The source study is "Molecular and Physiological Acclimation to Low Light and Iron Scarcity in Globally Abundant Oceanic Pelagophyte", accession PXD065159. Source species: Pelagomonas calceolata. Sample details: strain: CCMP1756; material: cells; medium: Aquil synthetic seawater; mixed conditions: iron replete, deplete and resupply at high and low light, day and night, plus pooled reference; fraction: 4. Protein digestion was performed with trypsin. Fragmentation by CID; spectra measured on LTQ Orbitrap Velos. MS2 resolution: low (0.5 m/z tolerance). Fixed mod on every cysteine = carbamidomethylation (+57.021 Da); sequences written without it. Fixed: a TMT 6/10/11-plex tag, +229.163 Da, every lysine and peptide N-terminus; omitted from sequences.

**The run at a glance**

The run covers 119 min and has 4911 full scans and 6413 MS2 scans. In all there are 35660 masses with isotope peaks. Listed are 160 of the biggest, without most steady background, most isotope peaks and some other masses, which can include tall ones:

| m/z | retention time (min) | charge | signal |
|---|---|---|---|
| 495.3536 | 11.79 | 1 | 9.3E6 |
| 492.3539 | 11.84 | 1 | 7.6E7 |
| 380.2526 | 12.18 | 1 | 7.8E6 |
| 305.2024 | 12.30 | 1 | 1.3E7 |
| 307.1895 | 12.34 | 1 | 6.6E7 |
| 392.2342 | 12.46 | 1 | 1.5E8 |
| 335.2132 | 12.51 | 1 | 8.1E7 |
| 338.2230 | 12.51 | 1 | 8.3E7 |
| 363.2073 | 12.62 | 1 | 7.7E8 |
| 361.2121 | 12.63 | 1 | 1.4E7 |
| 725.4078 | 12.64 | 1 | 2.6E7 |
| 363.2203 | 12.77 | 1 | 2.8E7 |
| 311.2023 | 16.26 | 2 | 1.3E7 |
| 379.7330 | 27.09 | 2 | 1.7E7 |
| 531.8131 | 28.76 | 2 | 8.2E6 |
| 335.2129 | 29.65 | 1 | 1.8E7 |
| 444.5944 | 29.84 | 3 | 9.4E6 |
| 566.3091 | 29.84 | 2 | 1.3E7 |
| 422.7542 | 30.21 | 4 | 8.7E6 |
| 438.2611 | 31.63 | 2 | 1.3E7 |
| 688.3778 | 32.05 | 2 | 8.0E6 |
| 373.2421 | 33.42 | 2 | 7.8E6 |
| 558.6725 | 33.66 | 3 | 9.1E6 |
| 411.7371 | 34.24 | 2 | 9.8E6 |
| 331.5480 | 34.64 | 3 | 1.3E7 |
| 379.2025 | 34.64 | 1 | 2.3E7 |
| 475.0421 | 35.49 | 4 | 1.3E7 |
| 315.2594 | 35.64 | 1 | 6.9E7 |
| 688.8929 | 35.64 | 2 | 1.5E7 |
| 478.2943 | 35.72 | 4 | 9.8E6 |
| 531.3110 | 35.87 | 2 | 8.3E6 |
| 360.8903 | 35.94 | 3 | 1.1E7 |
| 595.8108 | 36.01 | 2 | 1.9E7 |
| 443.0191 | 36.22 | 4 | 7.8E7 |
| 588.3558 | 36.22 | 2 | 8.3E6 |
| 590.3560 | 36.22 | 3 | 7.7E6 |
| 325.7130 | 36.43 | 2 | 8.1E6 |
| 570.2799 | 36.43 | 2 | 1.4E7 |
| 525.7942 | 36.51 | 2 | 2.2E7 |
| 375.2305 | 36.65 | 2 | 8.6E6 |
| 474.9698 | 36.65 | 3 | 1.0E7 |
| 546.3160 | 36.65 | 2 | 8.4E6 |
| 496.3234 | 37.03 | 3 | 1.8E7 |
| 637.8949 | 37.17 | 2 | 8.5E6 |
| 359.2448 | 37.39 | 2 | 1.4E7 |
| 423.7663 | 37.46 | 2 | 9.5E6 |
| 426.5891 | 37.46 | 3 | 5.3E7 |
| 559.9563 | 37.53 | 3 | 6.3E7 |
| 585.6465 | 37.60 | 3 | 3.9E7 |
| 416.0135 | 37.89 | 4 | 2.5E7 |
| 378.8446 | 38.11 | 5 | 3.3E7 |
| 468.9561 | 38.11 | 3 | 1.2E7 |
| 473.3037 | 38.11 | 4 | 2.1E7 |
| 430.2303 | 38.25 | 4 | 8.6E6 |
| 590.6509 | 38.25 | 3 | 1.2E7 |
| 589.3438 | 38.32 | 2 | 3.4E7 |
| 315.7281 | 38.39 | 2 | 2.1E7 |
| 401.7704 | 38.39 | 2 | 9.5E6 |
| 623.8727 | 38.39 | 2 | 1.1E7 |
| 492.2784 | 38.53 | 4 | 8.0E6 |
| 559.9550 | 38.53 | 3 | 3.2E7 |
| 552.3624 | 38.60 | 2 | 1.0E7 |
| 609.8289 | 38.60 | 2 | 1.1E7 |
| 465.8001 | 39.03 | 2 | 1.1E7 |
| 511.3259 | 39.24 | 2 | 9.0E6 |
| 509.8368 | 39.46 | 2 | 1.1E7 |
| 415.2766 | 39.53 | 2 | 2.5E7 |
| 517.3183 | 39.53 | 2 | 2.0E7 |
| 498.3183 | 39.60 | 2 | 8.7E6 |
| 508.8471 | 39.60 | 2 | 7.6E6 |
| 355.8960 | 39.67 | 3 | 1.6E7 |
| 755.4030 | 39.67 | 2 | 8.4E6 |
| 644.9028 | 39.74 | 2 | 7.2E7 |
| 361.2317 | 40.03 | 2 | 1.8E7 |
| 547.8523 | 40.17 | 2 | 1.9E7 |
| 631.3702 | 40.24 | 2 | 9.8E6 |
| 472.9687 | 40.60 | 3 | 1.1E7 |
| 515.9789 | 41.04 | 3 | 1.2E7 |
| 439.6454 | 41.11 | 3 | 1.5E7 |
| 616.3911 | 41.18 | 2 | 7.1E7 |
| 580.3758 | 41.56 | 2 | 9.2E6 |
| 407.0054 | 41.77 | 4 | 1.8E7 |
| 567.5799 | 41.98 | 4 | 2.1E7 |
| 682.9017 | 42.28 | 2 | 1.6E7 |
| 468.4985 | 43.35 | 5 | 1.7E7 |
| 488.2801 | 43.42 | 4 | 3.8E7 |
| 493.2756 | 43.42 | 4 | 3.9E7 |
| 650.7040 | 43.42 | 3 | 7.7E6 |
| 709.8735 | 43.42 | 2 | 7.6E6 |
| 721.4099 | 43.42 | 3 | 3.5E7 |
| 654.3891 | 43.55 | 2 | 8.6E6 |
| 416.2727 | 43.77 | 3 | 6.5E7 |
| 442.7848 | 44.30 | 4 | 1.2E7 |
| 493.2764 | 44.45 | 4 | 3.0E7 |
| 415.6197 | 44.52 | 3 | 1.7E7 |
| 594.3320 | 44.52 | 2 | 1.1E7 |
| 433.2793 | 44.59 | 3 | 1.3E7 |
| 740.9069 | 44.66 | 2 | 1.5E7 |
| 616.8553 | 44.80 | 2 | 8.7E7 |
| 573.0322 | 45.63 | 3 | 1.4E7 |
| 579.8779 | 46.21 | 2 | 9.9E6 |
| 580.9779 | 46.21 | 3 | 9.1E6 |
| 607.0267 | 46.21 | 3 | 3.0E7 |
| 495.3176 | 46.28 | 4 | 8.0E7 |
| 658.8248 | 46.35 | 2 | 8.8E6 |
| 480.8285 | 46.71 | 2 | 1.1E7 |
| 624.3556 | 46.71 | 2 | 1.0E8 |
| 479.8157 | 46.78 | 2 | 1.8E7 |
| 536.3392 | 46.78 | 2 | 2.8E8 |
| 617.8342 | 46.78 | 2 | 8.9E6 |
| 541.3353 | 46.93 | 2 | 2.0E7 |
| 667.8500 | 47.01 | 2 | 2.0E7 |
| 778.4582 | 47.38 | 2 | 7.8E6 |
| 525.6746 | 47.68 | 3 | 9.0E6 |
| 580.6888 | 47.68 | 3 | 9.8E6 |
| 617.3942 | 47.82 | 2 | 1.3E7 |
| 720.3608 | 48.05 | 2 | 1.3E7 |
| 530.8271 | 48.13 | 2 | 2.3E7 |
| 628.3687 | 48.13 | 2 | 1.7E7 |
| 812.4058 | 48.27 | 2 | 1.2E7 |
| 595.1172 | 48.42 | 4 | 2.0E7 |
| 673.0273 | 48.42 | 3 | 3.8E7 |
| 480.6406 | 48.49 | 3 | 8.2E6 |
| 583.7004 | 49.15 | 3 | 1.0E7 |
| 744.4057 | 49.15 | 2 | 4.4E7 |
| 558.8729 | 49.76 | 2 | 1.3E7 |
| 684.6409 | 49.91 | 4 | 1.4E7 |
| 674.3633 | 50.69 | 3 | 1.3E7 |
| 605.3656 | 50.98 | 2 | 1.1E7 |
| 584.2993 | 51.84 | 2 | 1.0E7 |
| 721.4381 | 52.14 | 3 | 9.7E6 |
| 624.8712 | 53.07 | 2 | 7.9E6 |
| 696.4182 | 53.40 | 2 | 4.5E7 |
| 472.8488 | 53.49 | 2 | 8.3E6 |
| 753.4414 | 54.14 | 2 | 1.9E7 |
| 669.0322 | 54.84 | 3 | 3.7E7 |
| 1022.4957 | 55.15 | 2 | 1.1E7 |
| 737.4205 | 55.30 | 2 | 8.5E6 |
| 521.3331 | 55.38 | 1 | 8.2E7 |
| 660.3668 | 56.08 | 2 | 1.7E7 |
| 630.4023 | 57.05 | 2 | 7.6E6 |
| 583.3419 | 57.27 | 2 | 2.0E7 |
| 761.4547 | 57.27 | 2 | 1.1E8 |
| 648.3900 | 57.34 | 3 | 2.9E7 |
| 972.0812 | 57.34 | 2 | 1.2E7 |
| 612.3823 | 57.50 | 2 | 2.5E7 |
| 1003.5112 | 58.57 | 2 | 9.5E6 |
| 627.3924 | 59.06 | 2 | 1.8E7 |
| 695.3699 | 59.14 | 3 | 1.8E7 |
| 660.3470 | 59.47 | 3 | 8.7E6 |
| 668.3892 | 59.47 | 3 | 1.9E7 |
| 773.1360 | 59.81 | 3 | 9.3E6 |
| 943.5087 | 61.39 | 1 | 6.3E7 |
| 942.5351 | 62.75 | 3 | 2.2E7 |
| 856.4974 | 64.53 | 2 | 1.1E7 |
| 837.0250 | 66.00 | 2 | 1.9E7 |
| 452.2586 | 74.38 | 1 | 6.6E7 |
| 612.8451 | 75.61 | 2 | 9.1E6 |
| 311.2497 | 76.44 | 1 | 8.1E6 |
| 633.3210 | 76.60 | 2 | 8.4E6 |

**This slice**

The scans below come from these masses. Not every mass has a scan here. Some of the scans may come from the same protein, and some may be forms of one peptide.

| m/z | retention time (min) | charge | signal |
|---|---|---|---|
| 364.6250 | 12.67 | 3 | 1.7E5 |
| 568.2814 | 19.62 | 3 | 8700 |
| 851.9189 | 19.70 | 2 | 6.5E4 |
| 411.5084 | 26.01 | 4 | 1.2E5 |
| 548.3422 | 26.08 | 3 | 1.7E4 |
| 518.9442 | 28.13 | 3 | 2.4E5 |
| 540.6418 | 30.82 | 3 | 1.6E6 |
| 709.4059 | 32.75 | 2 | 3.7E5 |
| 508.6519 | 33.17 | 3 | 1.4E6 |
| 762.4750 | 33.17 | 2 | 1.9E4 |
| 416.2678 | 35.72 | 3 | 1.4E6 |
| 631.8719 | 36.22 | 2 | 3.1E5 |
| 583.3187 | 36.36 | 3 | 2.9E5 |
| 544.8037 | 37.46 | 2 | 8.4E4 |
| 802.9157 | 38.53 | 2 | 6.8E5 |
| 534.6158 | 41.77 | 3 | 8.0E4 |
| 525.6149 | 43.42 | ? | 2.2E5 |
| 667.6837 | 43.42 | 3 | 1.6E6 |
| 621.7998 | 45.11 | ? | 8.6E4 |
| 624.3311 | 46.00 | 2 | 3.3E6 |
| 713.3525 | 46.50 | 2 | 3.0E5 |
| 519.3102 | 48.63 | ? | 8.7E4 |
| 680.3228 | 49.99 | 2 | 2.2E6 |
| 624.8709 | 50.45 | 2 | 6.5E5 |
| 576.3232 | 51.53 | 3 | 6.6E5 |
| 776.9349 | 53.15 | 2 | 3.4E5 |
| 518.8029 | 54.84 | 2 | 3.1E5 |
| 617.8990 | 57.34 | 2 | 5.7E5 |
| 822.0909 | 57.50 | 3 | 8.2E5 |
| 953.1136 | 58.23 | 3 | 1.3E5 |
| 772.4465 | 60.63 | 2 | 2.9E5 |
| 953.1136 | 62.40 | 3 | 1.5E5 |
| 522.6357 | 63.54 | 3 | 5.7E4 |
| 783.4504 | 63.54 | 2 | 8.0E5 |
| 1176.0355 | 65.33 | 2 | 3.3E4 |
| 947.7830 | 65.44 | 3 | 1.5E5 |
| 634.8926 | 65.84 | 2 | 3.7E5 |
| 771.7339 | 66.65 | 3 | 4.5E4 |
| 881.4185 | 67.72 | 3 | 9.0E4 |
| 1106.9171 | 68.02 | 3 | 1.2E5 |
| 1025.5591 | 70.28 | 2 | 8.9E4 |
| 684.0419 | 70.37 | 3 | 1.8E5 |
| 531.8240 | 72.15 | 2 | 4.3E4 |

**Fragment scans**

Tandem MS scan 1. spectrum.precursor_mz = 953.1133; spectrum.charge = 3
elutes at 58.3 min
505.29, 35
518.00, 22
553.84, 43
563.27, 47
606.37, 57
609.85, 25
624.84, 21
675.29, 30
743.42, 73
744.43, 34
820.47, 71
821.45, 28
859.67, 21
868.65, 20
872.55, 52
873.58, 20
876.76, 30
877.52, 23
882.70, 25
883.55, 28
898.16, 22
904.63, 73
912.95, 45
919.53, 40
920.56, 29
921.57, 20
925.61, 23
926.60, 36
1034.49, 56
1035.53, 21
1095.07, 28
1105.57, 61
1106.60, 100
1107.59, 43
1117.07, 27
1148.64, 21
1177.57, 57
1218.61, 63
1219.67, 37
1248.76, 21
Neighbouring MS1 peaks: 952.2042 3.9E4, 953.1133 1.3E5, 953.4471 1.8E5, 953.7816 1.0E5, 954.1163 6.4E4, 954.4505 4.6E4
Peak annotations: y2 (505.29), y3 (606.37), y4 (743.42), y5 (872.55), y7 (1106.60), y8 (1177.57), y9 (1248.76), y9++ (624.84), b3 (563.27), b7 (919.53), b8 (1034.49), b8++ (518.00), b9 (1105.57), b10 (1218.61), b10++ (609.85), y6-H2O (925.61), y12++ or b6 (820.47), b15++ or y13++ (876.76), y4 M+1 (744.43), y5 M+1 (873.58), b7 M+1 (920.56), b8 M+1 (1035.53), y7 M+1 (1107.59), b10 M+1 (1219.67)
Peptide: MSDAGEVDALM(ox)DEAAYAEHTKE 99%

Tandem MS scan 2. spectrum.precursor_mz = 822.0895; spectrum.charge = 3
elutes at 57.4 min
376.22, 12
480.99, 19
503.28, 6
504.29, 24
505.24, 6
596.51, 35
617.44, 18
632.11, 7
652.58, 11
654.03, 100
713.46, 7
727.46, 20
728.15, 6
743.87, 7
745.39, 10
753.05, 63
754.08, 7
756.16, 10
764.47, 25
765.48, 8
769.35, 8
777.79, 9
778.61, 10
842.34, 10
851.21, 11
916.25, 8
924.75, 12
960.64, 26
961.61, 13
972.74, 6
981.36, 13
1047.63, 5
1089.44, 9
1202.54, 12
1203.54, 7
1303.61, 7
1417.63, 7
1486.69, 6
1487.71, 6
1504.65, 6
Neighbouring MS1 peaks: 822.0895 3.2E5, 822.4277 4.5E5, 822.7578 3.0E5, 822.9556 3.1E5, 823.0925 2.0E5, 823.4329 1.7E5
Peak annotations: y1 (376.22), y2 (504.29), y3 (617.44), y4 (764.47), y6 (960.64), y6++ (480.99), y7 (1047.63), y9++ (632.11), b5 (745.39), b9 (1089.44), b10 (1202.54), b11 (1303.61), b11++ (652.58), b12 (1417.63), b13 (1504.65), b13++ (753.05), b15++ (851.21), b17++ (981.36), b13-H2O (1486.69), b13-H2O++ (743.87), b16++ or y15++ (924.75), y2 M+1 (505.24), y4 M+1 (765.48), y6 M+1 (961.61), b10 M+1 (1203.54), b13-H2O M+1 (1487.71)
Peptide: AEEGEGGDDITNSPVFLQK 99%

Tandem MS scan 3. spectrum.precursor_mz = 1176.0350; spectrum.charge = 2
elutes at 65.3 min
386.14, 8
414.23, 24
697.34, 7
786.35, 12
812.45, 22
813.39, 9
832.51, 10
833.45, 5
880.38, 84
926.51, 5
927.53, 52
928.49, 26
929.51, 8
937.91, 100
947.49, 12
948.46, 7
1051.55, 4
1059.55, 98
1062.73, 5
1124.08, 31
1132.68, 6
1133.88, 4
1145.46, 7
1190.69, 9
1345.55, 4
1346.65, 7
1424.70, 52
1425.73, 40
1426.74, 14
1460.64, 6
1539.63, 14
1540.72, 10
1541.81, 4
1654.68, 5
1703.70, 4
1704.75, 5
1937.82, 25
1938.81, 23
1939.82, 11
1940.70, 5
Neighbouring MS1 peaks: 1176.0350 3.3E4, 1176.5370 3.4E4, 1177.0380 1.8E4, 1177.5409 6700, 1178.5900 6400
Peak annotations: y8 (926.51), y12 (1424.70), y13 (1539.63), y14 (1654.68), y17 (1937.82), b2 (414.23), b5 (697.34), b6 (812.45), b7 (927.53), b14++ (880.38), b15++ (937.91), b6 M+1 (813.39), b7 M+1 (928.49), y13 M+1 (1540.72), y17 M+1 (1938.81)
Peptide: ALPGEDDVRGWFADDQDES 90%

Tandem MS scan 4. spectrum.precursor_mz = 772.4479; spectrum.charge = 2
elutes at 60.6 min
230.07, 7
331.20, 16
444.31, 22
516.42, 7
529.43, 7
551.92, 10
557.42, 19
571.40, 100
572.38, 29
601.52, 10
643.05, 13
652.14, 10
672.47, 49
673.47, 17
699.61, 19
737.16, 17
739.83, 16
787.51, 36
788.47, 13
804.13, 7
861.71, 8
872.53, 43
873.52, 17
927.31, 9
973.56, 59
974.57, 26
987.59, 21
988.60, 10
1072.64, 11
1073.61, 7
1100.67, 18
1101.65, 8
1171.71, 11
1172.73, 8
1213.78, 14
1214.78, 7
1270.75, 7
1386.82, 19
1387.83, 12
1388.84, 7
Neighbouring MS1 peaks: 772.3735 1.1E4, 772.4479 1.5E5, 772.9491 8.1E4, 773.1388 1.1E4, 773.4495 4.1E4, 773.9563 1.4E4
Peak annotations: y5 (571.40), y8 (872.53), y9 (987.59), y10 (1100.67), y11 (1213.78), b1 (331.20), b2 (444.31), b3 (557.42), b4 (672.47), b5 (787.51), b7 (973.56), b8 (1072.64), b9 (1171.71), b10 (1270.75), a3 (529.43), y5 M+1 (572.38), b4 M+1 (673.47), b5 M+1 (788.47), y8 M+1 (873.52), b7 M+1 (974.57), y9 M+1 (988.60), b8 M+1 (1073.61), y10 M+1 (1101.65), b9 M+1 (1172.73), y11 M+1 (1214.78)
Peptide: TLIDDADVVVVR 99%

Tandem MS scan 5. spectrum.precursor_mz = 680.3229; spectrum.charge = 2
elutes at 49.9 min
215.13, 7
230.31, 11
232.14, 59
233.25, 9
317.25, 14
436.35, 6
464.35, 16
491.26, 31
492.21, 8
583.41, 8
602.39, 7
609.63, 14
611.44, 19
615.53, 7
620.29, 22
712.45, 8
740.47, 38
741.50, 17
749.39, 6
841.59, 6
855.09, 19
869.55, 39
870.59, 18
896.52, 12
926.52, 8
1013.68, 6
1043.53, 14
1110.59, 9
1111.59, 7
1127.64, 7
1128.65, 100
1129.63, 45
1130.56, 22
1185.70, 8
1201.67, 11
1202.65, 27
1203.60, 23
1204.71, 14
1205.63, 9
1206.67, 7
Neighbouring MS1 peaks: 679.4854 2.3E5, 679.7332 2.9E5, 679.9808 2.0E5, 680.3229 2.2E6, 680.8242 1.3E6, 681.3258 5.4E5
Peak annotations: y2 (232.14), y5 (491.26), y6 (620.29), y7 (749.39), y8 (896.52), y9 (1043.53), b1 (317.25), b2 (464.35), b3 (611.44), b4 (740.47), b5 (869.55), b6 (926.52), b7 (1013.68), b8 (1128.65), b9 (1185.70), y2-NH3 (215.13), y6-H2O (602.39), b8-H2O (1110.59), a2 (436.35), a3 (583.41), a4 (712.45), a5 (841.59), y5 M+1 (492.21), b4 M+1 (741.50), b5 M+1 (870.59), b8 M+1 (1129.63)
Peptide: SFFEEGSDGR 99%

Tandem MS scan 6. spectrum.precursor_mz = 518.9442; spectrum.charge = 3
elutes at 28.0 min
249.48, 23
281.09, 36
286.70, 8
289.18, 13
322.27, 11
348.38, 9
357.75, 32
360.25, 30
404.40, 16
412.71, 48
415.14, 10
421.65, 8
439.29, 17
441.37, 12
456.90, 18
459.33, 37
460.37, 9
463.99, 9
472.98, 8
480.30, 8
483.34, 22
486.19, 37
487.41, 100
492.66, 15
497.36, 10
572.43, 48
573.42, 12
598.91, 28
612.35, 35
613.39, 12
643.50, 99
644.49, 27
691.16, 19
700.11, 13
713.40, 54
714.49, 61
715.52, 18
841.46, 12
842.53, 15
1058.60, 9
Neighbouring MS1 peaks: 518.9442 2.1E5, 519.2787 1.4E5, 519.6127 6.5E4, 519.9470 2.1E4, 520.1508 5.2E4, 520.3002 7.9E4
Peak annotations: y2 (289.18), y3 (360.25), y4 (497.36), y4++ (249.48), y5 (612.35), y6 (713.40), y7 (841.46), y7+++ (281.09), y8++ (456.90), y9++ (492.66), b2 (459.33), b3 (572.43), b3++ (286.70), b4 (643.50), b5 (714.49), b6 (842.53), b8 (1058.60), b11++ (691.16), y4-NH3 (480.30), y6-H2O++ (348.38), y9-H2O++ (483.34), b2-H2O (441.37), b6++ or y7++ (421.65), b2 M+1 (460.37), b3 M+1 (573.42), y5 M+1 (613.39), b4 M+1 (644.49), b5 M+1 (715.52)
Peptide: QTLAAQTDHANR 99%

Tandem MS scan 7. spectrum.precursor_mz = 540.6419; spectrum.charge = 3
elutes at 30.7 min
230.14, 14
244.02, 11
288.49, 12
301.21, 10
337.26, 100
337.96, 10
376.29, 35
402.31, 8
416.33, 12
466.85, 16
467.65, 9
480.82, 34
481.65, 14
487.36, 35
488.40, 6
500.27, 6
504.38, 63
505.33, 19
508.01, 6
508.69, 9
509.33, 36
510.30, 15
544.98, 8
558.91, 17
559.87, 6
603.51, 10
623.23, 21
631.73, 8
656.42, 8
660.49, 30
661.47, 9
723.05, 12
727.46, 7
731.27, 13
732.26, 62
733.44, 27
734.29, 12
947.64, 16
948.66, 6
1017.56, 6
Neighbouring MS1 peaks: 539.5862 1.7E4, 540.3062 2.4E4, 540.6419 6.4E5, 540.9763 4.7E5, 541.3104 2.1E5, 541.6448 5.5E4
Peak annotations: y1 (376.29), y2 (504.38), y3 (603.51), y4 (660.49), y7 (947.64), b2 (487.36), b4++ (337.26), b6++ (416.33), b7++ (480.82), b8 (1017.56), b8++ (509.33), b10++ (623.23), b4-NH3 (656.42), b5-NH3 (727.46), b8-H2O++ (500.27), b2 M+1 (488.40), y2 M+1 (505.33), y4 M+1 (661.47), y7 M+1 (948.66)
Peptide: TRADASEGVQK 99%

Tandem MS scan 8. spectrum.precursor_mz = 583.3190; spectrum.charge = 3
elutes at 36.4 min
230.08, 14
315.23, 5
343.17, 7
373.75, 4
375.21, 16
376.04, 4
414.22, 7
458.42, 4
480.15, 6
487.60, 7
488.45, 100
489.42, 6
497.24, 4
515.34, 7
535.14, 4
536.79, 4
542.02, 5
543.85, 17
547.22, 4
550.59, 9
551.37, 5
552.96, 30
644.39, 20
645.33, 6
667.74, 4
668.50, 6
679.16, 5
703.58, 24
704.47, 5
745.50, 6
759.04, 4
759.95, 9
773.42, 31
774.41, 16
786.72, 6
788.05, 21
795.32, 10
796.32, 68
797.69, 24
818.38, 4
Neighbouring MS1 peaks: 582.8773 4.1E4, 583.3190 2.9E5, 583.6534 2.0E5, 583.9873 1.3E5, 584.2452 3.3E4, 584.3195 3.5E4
Peak annotations: y6++ (488.45), y7++ (552.96), y9++ (667.74), y10++ (703.58), b1 (343.17), b2 (414.22), b3 (515.34), b4 (644.39), b5 (773.42), b9++ (759.04), y7-H2O++ (543.85), b3-H2O (497.24), a1 (315.23), y4++ or y3-NH3 (375.21), b4 M+1 (645.33), b5 M+1 (774.41)
Peptide: IATEEPEKCGR 99%

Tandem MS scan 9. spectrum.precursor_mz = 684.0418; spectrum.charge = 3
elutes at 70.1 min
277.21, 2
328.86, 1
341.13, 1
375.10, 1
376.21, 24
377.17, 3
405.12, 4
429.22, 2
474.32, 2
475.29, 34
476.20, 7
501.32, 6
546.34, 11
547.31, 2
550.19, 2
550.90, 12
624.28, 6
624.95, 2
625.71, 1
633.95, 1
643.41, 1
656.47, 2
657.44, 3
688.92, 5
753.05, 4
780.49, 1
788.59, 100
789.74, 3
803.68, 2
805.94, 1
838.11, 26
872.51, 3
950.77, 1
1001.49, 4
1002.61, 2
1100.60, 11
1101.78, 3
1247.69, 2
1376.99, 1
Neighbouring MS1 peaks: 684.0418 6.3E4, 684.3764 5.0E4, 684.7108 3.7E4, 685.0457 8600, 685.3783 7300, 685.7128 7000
Peak annotations: y1 (376.21), y2 (475.29), y3 (546.34), y5 (803.68), b3 (547.31), b6 (872.51), b7 (1001.49), b7++ (501.32), b8 (1100.60), b8++ (550.90), b9 (1247.69), b9++ (624.28), b10++ (688.92), b12++ (788.59), b13++ (838.11), y4-H2O (656.47), y4-NH3 (657.44), y1 M+1 (377.17), y2 M+1 (476.20), b7 M+1 (1002.61), b8 M+1 (1101.78)
Peptide: TESDPIEVFEQAVK 99%

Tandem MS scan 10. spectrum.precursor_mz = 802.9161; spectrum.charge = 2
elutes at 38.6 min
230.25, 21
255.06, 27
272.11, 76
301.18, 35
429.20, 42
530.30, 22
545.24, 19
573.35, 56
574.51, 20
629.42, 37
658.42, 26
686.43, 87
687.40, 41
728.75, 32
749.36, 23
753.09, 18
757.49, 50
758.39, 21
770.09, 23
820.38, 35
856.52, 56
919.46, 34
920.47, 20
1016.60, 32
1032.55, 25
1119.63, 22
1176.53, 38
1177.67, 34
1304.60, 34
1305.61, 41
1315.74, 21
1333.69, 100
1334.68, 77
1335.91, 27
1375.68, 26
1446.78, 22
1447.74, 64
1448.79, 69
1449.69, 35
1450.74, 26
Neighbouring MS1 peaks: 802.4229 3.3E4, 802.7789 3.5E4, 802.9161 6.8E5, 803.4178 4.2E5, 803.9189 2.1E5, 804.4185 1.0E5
Peak annotations: y2 (272.11), y6 (749.36), y7 (820.38), y8 (919.46), y9 (1032.55), y10 (1119.63), y11 (1176.53), y12 (1304.60), b1 (301.18), b2 (429.20), b4 (573.35), b5 (686.43), b7 (856.52), b8 (1016.60), b11 (1333.69), b11-H2O (1315.74), a4 (545.24), a5 (658.42), b4 M+1 (574.51), b5 M+1 (687.40), y8 M+1 (920.47), y11 M+1 (1177.67), b11 M+1 (1334.68)
Peptide: AQGSIVACSTEPR 99%

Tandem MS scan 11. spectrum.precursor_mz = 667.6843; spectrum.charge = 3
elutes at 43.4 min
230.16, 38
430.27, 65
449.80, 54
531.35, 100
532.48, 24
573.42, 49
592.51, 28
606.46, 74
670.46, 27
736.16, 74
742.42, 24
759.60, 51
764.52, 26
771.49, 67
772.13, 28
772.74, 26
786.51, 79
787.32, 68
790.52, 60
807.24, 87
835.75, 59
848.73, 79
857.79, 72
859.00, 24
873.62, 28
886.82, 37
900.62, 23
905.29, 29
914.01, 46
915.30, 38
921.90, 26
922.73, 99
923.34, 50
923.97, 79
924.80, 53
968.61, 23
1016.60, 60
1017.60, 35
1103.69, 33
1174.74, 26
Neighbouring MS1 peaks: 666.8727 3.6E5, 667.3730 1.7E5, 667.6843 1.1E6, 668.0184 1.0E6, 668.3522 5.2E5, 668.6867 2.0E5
Peak annotations: y7 (790.52), y9 (1016.60), y10 (1103.69), y14++ (786.51), b2 (430.27), b5 (742.42), b6++ (449.80), b9++ (606.46), b10++ (670.46), b12++ (771.49), b13++ (807.24), b14++ (857.79), b15++ (914.01), b7-NH3 (968.61), b15-H2O++ (905.29), y5 or b3 (531.35), y13++ or b11++ (736.16), y9 M+1 (1017.60)
Peptide: AETPNRSPEQMAATLR 99%

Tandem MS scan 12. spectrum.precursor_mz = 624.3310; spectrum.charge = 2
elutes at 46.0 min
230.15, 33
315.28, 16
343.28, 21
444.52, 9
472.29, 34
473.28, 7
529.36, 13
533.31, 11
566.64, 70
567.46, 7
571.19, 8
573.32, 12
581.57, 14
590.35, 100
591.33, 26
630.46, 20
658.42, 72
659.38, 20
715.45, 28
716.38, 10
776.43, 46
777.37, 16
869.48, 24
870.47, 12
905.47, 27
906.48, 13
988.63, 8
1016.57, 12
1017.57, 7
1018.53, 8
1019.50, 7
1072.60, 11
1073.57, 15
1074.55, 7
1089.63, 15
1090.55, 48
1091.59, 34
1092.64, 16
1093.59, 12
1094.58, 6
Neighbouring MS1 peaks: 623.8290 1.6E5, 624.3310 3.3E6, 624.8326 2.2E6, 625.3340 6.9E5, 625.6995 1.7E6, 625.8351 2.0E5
Peak annotations: y5 (533.31), y6 (590.35), y8 (776.43), y9 (905.47), b1 (343.28), b2 (472.29), b3 (529.36), b4 (658.42), b5 (715.45), b7 (869.48), b8 (1016.57), b9 (1073.57), y6-NH3 (573.32), a1 (315.28), a4 (630.46), a8 (988.63), b2 M+1 (473.28), y6 M+1 (591.33), b4 M+1 (659.38), b5 M+1 (716.38), y8 M+1 (777.37), b7 M+1 (870.47), y9 M+1 (906.48), b8 M+1 (1017.57), b9 M+1 (1074.55)
Peptide: LEGEGPGFGR 99%

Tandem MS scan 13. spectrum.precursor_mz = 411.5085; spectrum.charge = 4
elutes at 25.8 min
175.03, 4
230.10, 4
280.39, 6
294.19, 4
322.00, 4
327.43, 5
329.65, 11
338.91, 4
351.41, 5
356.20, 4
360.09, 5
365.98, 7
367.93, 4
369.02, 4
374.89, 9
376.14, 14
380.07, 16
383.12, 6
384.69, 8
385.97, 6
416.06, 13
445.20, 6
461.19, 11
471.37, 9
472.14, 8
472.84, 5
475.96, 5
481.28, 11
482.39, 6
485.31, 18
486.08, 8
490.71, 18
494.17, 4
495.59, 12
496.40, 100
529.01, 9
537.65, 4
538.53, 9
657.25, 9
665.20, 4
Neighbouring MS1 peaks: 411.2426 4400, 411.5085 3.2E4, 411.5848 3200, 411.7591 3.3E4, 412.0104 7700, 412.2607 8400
Peak annotations: y1 (175.03), y4 (360.09), y5 (461.19), y7 (657.25), y11++ (529.01), b4++ (416.06), b10+++ (471.37)
Peptide: KATARPVTAGGR 98%

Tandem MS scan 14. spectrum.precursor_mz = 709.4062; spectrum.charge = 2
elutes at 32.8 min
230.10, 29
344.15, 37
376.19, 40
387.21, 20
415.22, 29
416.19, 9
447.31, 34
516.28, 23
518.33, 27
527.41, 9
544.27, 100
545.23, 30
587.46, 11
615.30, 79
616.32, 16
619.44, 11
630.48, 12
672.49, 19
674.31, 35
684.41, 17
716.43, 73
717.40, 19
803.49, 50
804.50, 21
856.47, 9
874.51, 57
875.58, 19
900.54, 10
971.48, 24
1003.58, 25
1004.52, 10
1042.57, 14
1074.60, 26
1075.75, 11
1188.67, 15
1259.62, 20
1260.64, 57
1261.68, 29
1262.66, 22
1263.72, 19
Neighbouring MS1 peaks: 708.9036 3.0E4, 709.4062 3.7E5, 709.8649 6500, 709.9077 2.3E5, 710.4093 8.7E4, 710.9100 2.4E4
Peak annotations: y1 (376.19), y2 (447.31), y3 (518.33), y4 (619.44), y5 (716.43), y6 (803.49), y7 (874.51), y8 (1003.58), y9 (1074.60), b1 (344.15), b2 (415.22), b3 (544.27), b4 (615.30), b7 (900.54), b8 (971.48), b9 (1042.57), y7-H2O (856.47), b5-H2O (684.41), a2 (387.21), a3 (516.28), b2 M+1 (416.19), b3 M+1 (545.23), b4 M+1 (616.32), y5 M+1 (717.40), y6 M+1 (804.50), y7 M+1 (875.58), y8 M+1 (1004.52), y9 M+1 (1075.75)
Peptide: NAEASPTAAK 99%

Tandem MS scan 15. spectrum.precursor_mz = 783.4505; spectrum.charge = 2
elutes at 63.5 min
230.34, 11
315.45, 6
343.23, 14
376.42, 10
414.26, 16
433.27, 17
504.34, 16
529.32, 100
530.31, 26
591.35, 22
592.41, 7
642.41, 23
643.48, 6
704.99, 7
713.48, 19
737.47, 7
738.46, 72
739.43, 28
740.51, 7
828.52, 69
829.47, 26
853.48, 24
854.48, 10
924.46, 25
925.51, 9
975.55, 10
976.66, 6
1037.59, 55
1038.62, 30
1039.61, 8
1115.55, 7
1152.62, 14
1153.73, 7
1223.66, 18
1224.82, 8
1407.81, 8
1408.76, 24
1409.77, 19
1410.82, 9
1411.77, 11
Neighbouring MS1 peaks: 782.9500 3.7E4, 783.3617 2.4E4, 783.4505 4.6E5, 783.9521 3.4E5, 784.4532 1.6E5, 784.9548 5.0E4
Peak annotations: y1 (376.42), y2 (433.27), y3 (504.34), y4 (591.35), y5 (738.46), y6 (853.48), y7 (924.46), y8 (1037.59), y9 (1152.62), y10 (1223.66), b1 (343.23), b2 (414.26), b3 (529.32), b4 (642.41), b5 (713.48), b6 (828.52), b7 (975.55), b9-H2O (1115.55), a1 (315.45), b3 M+1 (530.31), y4 M+1 (592.41), b4 M+1 (643.48), y5 M+1 (739.43), b6 M+1 (829.47), y6 M+1 (854.48), y7 M+1 (925.51), b7 M+1 (976.66), y8 M+1 (1038.62), y9 M+1 (1153.73), y10 M+1 (1224.82)
Peptide: LADLADFSAGK 99%

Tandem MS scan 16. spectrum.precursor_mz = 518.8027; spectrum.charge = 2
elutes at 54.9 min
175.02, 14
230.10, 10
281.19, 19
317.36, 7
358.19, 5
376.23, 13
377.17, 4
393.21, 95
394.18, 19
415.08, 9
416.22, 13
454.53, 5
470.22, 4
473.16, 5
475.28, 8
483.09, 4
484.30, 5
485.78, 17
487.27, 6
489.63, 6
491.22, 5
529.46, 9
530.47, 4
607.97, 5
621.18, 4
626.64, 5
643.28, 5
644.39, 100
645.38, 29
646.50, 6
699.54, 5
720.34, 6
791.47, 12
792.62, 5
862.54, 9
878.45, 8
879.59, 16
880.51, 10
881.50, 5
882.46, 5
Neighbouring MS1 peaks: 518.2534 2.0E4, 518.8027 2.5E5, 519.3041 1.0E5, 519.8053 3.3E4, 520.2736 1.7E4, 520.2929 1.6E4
Peak annotations: y1 (175.02), y3 (393.21), y6 (720.34), b1 (317.36), b2 (416.22), b3 (529.46), b4 (644.39), b5 (791.47), b6 (862.54), y3-NH3 (376.23), y4-NH3 (491.22), y3-NH3 M+1 (377.17), y3 M+1 (394.18), b4 M+1 (645.38), b5 M+1 (792.62)
Peptide: SVLDFAR 99%

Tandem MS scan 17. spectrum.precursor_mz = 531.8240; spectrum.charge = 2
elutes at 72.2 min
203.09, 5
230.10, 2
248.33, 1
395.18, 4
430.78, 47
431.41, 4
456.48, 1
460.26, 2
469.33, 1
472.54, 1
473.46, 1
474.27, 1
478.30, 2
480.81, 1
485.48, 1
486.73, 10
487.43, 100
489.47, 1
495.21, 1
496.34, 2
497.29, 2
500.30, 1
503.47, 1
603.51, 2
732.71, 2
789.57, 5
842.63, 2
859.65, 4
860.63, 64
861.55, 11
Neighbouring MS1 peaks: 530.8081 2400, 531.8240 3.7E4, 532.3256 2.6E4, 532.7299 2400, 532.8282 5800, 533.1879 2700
Peak annotations: y2 (203.09), y5 (460.26), b5 (789.57), b6 (860.63), b6 M+1 (861.55)
Peptide: IIFEGALA 85%

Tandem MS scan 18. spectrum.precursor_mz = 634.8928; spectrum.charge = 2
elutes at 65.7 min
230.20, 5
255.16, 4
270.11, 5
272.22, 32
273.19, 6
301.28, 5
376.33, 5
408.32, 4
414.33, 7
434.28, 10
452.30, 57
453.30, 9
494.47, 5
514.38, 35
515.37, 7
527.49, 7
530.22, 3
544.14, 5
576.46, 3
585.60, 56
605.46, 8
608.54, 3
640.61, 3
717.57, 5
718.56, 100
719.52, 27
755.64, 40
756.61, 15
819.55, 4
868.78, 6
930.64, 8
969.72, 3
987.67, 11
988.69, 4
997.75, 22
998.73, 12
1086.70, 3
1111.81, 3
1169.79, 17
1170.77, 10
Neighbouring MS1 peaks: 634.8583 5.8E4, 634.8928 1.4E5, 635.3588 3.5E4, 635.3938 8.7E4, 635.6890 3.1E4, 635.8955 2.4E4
Peak annotations: y2 (272.22), y4 (514.38), b1 (301.28), b2 (414.33), b3 (527.49), b4 (640.61), b5 (755.64), b6 (868.78), b7 (997.75), y2-NH3 (255.16), a7 (969.72), y4 M+1 (515.37), b5 M+1 (756.61), b7 M+1 (998.73)
Peptide: ALLLDLEPR 99%

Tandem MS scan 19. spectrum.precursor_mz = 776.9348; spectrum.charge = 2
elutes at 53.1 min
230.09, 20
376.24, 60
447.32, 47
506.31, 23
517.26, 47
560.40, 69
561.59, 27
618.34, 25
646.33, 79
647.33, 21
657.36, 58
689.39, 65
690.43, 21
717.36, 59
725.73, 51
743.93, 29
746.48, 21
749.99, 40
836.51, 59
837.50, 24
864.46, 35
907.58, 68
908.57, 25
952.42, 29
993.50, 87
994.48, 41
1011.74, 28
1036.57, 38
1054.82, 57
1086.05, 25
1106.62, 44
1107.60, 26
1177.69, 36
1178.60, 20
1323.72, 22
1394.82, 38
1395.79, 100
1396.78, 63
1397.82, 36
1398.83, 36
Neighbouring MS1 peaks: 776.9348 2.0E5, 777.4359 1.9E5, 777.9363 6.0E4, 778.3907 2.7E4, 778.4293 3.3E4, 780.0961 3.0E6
Peak annotations: y1 (376.24), y2 (447.32), y3 (560.40), y4 (689.39), y5 (836.51), y6 (907.58), y7 (1036.57), b3 (517.26), b4 (646.33), b5 (717.36), b6 (864.46), b7 (993.50), b8 (1106.62), b9 (1177.69), a4 (618.34), y3 M+1 (561.59), b4 M+1 (647.33), y4 M+1 (690.43), y5 M+1 (837.50), y6 M+1 (908.57), b7 M+1 (994.48), b8 M+1 (1107.60), b9 M+1 (1178.60)
Peptide: GTEEAFELAK 99%

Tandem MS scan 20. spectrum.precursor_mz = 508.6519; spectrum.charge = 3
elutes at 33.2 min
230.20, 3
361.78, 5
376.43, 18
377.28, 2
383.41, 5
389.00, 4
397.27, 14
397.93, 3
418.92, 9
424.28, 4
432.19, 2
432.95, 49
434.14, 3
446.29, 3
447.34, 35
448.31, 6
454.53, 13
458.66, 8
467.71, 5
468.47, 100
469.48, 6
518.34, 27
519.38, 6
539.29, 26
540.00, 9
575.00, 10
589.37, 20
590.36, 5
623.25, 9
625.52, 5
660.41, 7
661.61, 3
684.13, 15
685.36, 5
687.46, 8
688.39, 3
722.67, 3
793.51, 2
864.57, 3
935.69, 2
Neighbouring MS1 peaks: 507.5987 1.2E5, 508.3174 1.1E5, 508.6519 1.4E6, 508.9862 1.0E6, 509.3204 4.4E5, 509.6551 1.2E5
Peak annotations: y1 (376.43), y2 (447.34), y3 (518.34), y4 (589.37), y5 (660.41), b5++ (361.78), b6 (793.51), b6++ (397.27), b7 (864.57), b7++ (432.95), b8 (935.69), b8++ (468.47), b10++ (539.29), b11++ (575.00), y1 M+1 (377.28), y2 M+1 (448.31), y3 M+1 (519.38), y4 M+1 (590.36), y5 M+1 (661.61)
Peptide: RPAPAAAAAAAK 99%

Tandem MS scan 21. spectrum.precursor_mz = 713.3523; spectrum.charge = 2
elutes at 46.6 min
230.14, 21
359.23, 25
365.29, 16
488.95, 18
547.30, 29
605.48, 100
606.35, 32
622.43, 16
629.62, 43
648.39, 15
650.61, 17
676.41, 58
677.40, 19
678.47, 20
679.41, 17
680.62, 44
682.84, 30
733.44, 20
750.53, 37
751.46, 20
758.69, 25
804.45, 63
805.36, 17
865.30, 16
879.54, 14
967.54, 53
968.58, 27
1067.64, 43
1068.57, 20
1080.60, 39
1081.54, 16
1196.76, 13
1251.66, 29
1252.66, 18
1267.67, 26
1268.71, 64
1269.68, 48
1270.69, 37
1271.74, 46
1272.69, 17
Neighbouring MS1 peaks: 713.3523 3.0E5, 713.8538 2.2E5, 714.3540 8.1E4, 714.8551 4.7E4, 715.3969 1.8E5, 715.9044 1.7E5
Peak annotations: y5 (622.43), y6 (750.53), y7 (879.54), y9 (1067.64), b1 (359.23), b3 (547.30), b4 (676.41), b5 (804.45), b6 (967.54), b7 (1080.60), b9 (1251.66), y6-NH3 (733.44), a4 (648.39), b4 M+1 (677.40), y6 M+1 (751.46), b5 M+1 (805.36), b6 M+1 (968.58), y9 M+1 (1068.57), b7 M+1 (1081.54), b9 M+1 (1252.66)
Peptide: EGMEQYIGNR 99%

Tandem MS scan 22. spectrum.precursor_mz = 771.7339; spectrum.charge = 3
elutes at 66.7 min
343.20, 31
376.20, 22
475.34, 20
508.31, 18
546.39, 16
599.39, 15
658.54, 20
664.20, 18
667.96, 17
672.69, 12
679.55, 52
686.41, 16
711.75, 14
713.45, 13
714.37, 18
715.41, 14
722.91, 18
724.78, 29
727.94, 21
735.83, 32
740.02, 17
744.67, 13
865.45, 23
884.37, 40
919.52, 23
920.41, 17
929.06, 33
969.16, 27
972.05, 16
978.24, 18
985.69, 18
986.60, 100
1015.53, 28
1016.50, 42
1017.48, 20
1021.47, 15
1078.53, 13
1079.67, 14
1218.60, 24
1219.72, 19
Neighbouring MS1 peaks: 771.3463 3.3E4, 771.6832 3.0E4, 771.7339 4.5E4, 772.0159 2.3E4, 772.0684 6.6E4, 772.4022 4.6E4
Peak annotations: y3 (343.20), y13++ (714.37), y18++ (978.24), b4 (686.41), b17++ (1021.47), y18-H2O++ (969.16)
Peptide: ETLLAEIEAAANERDDAPR 45%

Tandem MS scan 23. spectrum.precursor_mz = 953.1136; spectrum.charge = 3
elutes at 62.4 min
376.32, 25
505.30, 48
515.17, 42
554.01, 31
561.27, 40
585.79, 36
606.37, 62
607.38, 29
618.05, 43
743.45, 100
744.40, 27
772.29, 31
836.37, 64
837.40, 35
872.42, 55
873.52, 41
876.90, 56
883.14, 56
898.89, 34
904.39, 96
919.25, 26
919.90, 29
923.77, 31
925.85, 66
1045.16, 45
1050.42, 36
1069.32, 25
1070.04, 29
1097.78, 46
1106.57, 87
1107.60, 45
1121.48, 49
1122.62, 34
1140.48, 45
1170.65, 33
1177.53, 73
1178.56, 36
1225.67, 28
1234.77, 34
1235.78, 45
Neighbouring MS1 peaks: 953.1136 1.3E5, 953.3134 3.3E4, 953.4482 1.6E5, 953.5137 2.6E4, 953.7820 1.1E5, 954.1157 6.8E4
The same precursor as scan 1, but 4 min later. A modification may sit on another residue here, which would move the fragments between the two sites. Shared peaks include that scan's y2, y3, y4, y5, y7 and y8.
Peak annotations: y2 (505.30), y3 (606.37), y4 (743.45), y5 (872.42), y7 (1106.57), y8 (1177.53), y14++ (904.39), y19++ (1140.48), b6 (836.37), b8 (1050.42), b9 (1121.48), b3-H2O or b9++ (561.27), y3 M+1 (607.38), y4 M+1 (744.40), b6 M+1 (837.40), y7 M+1 (1107.60), b9 M+1 (1122.62), y8 M+1 (1178.56)
Peptide: M(ox)SDAGEVDALMDEAAYAEHTKE 99%

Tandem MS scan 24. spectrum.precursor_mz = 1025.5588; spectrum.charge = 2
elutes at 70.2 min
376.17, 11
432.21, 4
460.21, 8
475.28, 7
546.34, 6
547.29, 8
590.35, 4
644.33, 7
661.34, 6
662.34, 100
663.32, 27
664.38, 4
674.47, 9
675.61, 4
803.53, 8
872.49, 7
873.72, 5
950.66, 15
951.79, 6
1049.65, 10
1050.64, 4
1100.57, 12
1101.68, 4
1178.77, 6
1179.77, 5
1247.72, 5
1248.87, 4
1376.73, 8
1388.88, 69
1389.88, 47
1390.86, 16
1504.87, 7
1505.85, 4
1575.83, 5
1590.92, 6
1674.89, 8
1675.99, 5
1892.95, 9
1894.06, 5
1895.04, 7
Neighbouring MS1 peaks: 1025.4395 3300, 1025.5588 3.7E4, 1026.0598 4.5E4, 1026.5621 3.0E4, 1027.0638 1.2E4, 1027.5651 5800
The same neutral mass as scan 9, in a different charge state and at about the same time. The peaks in common include scan 9's b3, b6, b8, b9, y1, y2, y3 and y5.
Peak annotations: y1 (376.17), y2 (475.28), y3 (546.34), y4 (674.47), y5 (803.53), y6 (950.66), y7 (1049.65), y8 (1178.77), y10 (1388.88), y12 (1590.92), b2 (460.21), b3 (547.29), b4 (662.34), b6 (872.49), b8 (1100.57), b9 (1247.72), b10 (1376.73), b11 (1504.87), b12 (1575.83), b13 (1674.89), b4-H2O (644.33), a2 (432.21), b4 M+1 (663.32), y4 M+1 (675.61), y6 M+1 (951.79), y7 M+1 (1050.64), b8 M+1 (1101.68), y8 M+1 (1179.77), b9 M+1 (1248.87), y10 M+1 (1389.88), b11 M+1 (1505.85), b13 M+1 (1675.99)
Peptide: TESDPIEVFEQAVK 99%

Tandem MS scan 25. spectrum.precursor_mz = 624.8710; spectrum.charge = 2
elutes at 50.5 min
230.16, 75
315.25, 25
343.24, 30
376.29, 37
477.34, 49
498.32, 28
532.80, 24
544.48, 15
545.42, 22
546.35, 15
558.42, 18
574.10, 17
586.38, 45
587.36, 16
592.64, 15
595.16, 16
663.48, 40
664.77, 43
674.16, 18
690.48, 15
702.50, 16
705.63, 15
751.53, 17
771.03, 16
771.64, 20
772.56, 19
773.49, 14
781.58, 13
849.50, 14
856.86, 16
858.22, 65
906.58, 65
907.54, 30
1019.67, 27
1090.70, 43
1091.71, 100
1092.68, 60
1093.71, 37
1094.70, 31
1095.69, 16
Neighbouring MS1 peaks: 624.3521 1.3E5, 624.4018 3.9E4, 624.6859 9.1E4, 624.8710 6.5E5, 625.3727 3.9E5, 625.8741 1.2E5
Peak annotations: y1 (376.29), y2 (477.34), y3 (663.48), y5 (849.50), y6 (906.58), b1 (343.24), b4 (586.38), a1 (315.25), a4 (558.42), b4 M+1 (587.36), y6 M+1 (907.54)
Peptide: IGGEWTK 99%

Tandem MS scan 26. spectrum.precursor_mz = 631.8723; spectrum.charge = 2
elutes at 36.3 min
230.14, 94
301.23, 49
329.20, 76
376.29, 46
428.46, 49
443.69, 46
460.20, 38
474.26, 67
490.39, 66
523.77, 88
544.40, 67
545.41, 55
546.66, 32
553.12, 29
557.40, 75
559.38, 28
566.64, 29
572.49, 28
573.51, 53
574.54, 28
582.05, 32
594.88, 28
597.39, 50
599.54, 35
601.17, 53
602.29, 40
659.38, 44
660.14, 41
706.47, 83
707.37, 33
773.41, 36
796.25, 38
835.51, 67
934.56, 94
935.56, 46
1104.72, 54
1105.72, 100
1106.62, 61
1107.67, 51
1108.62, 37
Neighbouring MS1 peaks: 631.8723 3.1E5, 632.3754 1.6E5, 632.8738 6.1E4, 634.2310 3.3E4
Peak annotations: y1 (376.29), y2 (490.39), y4 (706.47), y5 (835.51), y6 (934.56), b1 (329.20), b2 (428.46), b3 (557.40), b5 (773.41), a1 (301.23), y4 M+1 (707.37), y6 M+1 (935.56)
Peptide: VVESENK 80%

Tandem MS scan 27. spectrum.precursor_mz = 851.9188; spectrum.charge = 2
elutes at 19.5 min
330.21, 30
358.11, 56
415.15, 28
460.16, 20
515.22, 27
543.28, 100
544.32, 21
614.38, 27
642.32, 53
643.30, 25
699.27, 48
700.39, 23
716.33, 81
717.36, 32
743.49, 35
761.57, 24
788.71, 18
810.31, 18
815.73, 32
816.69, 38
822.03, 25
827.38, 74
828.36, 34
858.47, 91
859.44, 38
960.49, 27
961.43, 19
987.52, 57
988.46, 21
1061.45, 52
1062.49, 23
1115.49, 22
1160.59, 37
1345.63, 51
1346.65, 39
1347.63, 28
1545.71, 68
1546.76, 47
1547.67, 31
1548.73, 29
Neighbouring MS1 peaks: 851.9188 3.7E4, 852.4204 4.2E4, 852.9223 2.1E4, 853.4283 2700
Peak annotations: y5 (460.16), y7 (716.33), y9 (960.49), y10 (1061.45), y11 (1160.59), y13 (1345.63), b1 (358.11), b2 (415.15), b3 (543.28), b4 (642.32), b5 (743.49), b6 (858.47), b7 (987.52), b8 (1115.49), a1 (330.21), a3 (515.22), a4 (614.38), b3 M+1 (544.32), b4 M+1 (643.30), y7 M+1 (717.36), b6 M+1 (859.44), y9 M+1 (961.43), b7 M+1 (988.46), y10 M+1 (1062.49), y13 M+1 (1346.65)
Peptide: QGQVTDEQQNGGGR 99%

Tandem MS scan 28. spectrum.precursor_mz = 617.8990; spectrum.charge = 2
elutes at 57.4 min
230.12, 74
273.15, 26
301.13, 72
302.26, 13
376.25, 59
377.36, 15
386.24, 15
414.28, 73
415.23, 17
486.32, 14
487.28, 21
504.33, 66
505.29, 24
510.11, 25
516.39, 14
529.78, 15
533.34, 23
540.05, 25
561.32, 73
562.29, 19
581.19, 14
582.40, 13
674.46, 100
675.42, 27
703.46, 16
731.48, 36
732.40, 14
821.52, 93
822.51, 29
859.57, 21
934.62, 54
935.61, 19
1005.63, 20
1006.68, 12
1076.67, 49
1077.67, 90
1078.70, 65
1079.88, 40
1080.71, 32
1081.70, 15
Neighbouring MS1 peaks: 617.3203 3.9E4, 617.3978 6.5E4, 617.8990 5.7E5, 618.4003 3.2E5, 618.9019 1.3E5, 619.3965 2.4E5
Peak annotations: y1 (376.25), y2 (504.33), y4 (674.46), y5 (821.52), y6 (934.62), b1 (301.13), b2 (414.28), b3 (561.32), b5 (731.48), b6 (859.57), y2-H2O (486.32), y2-NH3 (487.28), a1 (273.15), a2 (386.24), a3 (533.34), a5 (703.46), y1 M+1 (377.36), b2 M+1 (415.23), y2 M+1 (505.29), b3 M+1 (562.29), y4 M+1 (675.42), b5 M+1 (732.40), y5 M+1 (822.51), y6 M+1 (935.61)
Peptide: ALFGIQK 98%

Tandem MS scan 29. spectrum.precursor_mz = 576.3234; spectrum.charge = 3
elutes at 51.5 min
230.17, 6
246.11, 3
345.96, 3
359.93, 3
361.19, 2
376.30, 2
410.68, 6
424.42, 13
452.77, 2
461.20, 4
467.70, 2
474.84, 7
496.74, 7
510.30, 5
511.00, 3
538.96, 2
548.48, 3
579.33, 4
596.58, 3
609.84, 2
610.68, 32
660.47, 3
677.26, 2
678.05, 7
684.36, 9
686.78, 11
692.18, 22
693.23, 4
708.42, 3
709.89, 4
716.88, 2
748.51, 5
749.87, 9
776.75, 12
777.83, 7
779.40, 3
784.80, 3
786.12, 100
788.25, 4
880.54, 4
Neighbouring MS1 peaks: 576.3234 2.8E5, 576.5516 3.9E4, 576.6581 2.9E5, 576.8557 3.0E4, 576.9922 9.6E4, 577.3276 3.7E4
Peak annotations: y5 (579.33), y6 (708.42), y7 (779.40), y8 (880.54), y10++ (684.36), b1 (361.19), b3++ (424.42), b5++ (510.30), b7++ (610.68), b8++ (692.18), b9++ (748.51), b10++ (776.75)
Peptide: MKETAEAYLGR 99%

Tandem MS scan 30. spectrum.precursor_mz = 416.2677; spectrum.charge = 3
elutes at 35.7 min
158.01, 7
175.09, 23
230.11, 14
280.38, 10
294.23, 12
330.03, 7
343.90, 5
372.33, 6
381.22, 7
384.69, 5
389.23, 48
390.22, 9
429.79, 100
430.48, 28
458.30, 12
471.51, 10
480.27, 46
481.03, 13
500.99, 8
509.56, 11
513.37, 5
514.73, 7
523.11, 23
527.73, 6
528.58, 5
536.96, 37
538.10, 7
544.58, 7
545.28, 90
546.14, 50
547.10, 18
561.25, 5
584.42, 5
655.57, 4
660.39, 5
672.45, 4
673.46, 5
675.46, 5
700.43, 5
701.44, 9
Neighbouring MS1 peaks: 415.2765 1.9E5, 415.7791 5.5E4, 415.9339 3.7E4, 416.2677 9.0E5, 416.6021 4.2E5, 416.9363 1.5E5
Peak annotations: y1 (175.09), y3 (389.23), y5 (561.25), y6 (660.39), b1++ (294.23), b2++ (343.90), b4++ (429.79), b5++ (480.27), b6++ (536.96), y1-NH3 (158.01), b5-H2O++ (471.51), y3 M+1 (390.22)
Peptide: KVGDTLR 99%

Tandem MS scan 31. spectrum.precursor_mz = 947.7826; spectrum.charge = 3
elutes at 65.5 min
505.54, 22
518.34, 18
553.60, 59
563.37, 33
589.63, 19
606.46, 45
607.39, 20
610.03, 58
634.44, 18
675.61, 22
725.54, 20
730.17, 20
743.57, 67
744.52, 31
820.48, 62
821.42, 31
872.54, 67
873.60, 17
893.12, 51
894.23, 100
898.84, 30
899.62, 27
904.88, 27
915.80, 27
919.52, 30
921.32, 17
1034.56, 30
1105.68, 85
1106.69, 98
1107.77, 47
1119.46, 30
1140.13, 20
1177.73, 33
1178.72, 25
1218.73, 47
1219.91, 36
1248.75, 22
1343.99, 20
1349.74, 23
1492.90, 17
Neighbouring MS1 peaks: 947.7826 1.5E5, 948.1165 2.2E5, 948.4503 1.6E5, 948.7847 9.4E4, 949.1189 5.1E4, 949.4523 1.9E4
Against scan 1, this peptide measures about 15.99 Da lighter. The peaks in common include scan 1's b10++, y2, y3, y4, y5, y7, y8 and y9.
Peak annotations: y2 (505.54), y3 (606.46), y4 (743.57), y5 (872.54), y7 (1106.69), y8 (1177.73), y8++ (589.63), y9 (1248.75), y11 (1492.90), y14++ (904.88), y19++ (1140.13), b3 (563.37), b4 (634.44), b6 (820.48), b7 (919.52), b8 (1034.56), b9 (1105.68), b10 (1218.73), b10++ (610.03), b11 (1349.74), b11++ (675.61), b21+++ (898.84), y4-H2O (725.54), y3 M+1 (607.39), y4 M+1 (744.52), b6 M+1 (821.42), y5 M+1 (873.60), y7 M+1 (1107.77), y8 M+1 (1178.72), b10 M+1 (1219.91)
Peptide: MSDAGEVDALMDEAAYAEHTKE 99%

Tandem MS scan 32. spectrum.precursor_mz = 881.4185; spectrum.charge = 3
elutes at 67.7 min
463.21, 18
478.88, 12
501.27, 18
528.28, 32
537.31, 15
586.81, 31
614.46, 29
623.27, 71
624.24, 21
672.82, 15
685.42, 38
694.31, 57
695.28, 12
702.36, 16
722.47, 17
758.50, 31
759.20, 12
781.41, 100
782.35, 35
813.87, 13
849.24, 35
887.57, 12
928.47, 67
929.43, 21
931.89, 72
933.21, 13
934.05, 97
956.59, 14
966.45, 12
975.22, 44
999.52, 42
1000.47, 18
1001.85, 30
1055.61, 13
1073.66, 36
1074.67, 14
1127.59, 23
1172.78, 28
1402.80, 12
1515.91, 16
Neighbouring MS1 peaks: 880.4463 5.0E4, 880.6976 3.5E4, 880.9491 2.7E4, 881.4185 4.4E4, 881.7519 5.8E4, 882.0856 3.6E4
Peak annotations: y3 (463.21), y4 (623.27), y5 (694.31), y6 (781.41), y7 (928.47), y8 (999.52), y9 (1127.59), b3 (501.27), b4 (614.46), b5 (685.42), b7 (887.57), b9 (1073.66), b10 (1172.78), b12 (1402.80), b13 (1515.91), b13++ (758.50), b16++ (931.89), b17++ (975.22), b8-H2O (956.59), b9-H2O (1055.61), b15-H2O++ (849.24), b18-H2O++ (1001.85), y4 M+1 (624.24), y5 M+1 (695.28), y6 M+1 (782.35), y7 M+1 (929.43), y8 M+1 (1000.47), b9 M+1 (1074.67)
Peptide: EAALASDSVVDDLQAFSACQCR 99%

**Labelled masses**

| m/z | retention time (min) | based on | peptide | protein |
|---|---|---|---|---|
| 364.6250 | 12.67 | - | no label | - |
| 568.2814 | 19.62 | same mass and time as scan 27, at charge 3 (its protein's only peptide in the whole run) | QGQVTDEQQNGGGR | RNA helicase (A0A7S3ZWQ0) (rests on one peptide) |
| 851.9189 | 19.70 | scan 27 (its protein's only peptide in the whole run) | QGQVTDEQQNGGGR | RNA helicase (A0A7S3ZWQ0) (rests on one peptide) |
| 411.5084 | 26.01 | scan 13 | KATARPVTAGGR | Plectin/eS10 N-terminal domain-containing protein (A0A6U1IYL3) |
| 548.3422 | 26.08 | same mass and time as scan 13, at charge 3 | KATARPVTAGGR | Plectin/eS10 N-terminal domain-containing protein (A0A6U1IYL3) |
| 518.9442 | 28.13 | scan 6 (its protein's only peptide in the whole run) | QTLAAQTDHANR | AAA+ ATPase domain-containing protein (A0A8J2WWN2) (rests on one peptide) |
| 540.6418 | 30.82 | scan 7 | TRADASEGVQK | GrpE protein homolog (A0A8J2S5X4) |
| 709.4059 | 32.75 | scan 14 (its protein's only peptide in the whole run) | NAEASPTAAK | Thioredoxin domain-containing protein (A0A8J2SZW6) (rests on one peptide) |
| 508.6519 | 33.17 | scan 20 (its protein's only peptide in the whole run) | RPAPAAAAAAAK | Uncharacterized protein (A0A8J2S848) (rests on one peptide) |
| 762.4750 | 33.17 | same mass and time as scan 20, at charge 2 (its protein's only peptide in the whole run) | RPAPAAAAAAAK | Uncharacterized protein (A0A8J2S848) (rests on one peptide) |
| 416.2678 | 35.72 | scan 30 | KVGDTLR | cytochrome-b5 reductase (A0A8J2T344) |
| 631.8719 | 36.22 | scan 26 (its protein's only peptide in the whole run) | VVESENK (uncertain) | Ion transport domain-containing protein (A0A8J2S5I1), if the peptide is right (rests on one peptide) |
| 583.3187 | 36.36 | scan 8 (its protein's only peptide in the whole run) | IATEEPEKCGR | Uncharacterized protein (A0A8J2WEU9) (rests on one peptide) |
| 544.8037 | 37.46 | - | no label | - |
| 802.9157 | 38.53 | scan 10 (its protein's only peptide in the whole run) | AQGSIVACSTEPR | PGR5-like protein 1A, chloroplastic (A0A7S4E4V2) (rests on one peptide) |
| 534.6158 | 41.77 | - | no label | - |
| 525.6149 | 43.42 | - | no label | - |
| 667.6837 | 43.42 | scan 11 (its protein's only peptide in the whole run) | AETPNRSPEQMAATLR | Uncharacterized protein (A0A8J2SNN2) (rests on one peptide) |
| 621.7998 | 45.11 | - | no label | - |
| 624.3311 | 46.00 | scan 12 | LEGEGPGFGR | Plectin/eS10 N-terminal domain-containing protein (A0A6U1IYL3) |
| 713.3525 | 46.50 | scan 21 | EGMEQYIGNR | Uncharacterized protein (A0A7S4E377) |
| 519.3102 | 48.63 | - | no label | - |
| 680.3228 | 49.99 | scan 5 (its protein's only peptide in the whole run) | SFFEEGSDGR | Uncharacterized protein (A0A8J2S6R7) (rests on one peptide) |
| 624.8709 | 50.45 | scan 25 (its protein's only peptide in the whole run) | IGGEWTK | Radial spoke head protein 4 homolog A (A0A8J2WN04) (rests on one peptide) |
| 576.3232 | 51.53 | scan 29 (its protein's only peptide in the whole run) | MKETAEAYLGR | Heat shock protein 70 (A0A7S3ZP57) (rests on one peptide) |
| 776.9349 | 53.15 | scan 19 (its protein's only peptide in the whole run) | GTEEAFELAK | Intraflagellar transport protein 122 homolog (A0A7S4A1K5) (rests on one peptide) |
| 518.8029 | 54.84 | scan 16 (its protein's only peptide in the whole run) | SVLDFAR | Cleavage and polyadenylation specificity factor subunit 2 (A0A8J2SG67) (rests on one peptide) |
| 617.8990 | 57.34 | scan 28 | ALFGIQK | Uncharacterized protein (A0A7S4E377) |
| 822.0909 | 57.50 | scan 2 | AEEGEGGDDITNSPVFLQK | GrpE protein homolog (A0A8J2S5X4) |
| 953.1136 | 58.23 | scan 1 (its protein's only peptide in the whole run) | MSDAGEVDALM(ox)DEAAYAEHTKE | Glycine cleavage system H protein (A0A8J2SRS1) (rests on one peptide) |
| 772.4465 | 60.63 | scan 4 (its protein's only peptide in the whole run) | TLIDDADVVVVR | Uncharacterized protein (A0A7S4E2K1) (rests on one peptide) |
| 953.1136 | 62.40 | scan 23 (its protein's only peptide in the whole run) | M(ox)SDAGEVDALMDEAAYAEHTKE | Glycine cleavage system H protein (A0A8J2SRS1) (rests on one peptide) |
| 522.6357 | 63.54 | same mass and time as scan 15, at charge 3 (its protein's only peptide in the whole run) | LADLADFSAGK | DUF4349 domain-containing protein (A0A7S4EDT4) (rests on one peptide) |
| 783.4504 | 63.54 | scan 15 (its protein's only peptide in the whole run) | LADLADFSAGK | DUF4349 domain-containing protein (A0A7S4EDT4) (rests on one peptide) |
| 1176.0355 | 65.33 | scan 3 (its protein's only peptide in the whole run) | ALPGEDDVRGWFADDQDES | Uncharacterized protein (A0A8J2WW97) (rests on one peptide) |
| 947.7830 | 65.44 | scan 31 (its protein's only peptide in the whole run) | MSDAGEVDALMDEAAYAEHTKE | Glycine cleavage system H protein (A0A8J2SRS1) (rests on one peptide) |
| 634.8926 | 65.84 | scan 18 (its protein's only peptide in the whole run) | ALLLDLEPR | Tubulin gamma chain (A0A8J2SJV4) (rests on one peptide) |
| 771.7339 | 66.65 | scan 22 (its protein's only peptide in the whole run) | ETLLAEIEAAANERDDAPR (only a guess) | MICOS complex subunit MIC60 (A0A8J2SD79), if the peptide is right (rests on one peptide) |
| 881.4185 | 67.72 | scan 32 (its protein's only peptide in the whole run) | EAALASDSVVDDLQAFSACQCR | RING-type E3 ubiquitin transferase (A0A8J2WT95) (rests on one peptide) |
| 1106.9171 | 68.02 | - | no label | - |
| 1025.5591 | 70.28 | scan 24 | TESDPIEVFEQAVK | Small ribosomal subunit protein uS7 domain-containing protein (A0A7S3ZMH5) |
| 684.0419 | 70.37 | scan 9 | TESDPIEVFEQAVK | Small ribosomal subunit protein uS7 domain-containing protein (A0A7S3ZMH5) |
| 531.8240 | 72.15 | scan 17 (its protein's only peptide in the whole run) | IIFEGALA | Alpha/beta hydrolase (A0A7S4A5R8) (rests on one peptide) |

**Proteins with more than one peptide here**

- Scans 2 and 7: 2 peptides of GrpE protein homolog (PECAL_1P06810, A0A8J2S5X4). These scans cover residues 68-86 and 169-179 of its 256 residues.
- Scans 12 and 13: 2 peptides of Plectin/eS10 N-terminal domain-containing protein (PCAL00307_LOCUS22697, A0A6U1IYL3). These scans cover residues 93-104 and 113-122 of its 140 residues.
- Scans 21 and 28: 2 peptides of Uncharacterized protein (PCAL00307_LOCUS2708, A0A7S4E377). These scans cover residues 128-134 and 205-214 of its 345 residues.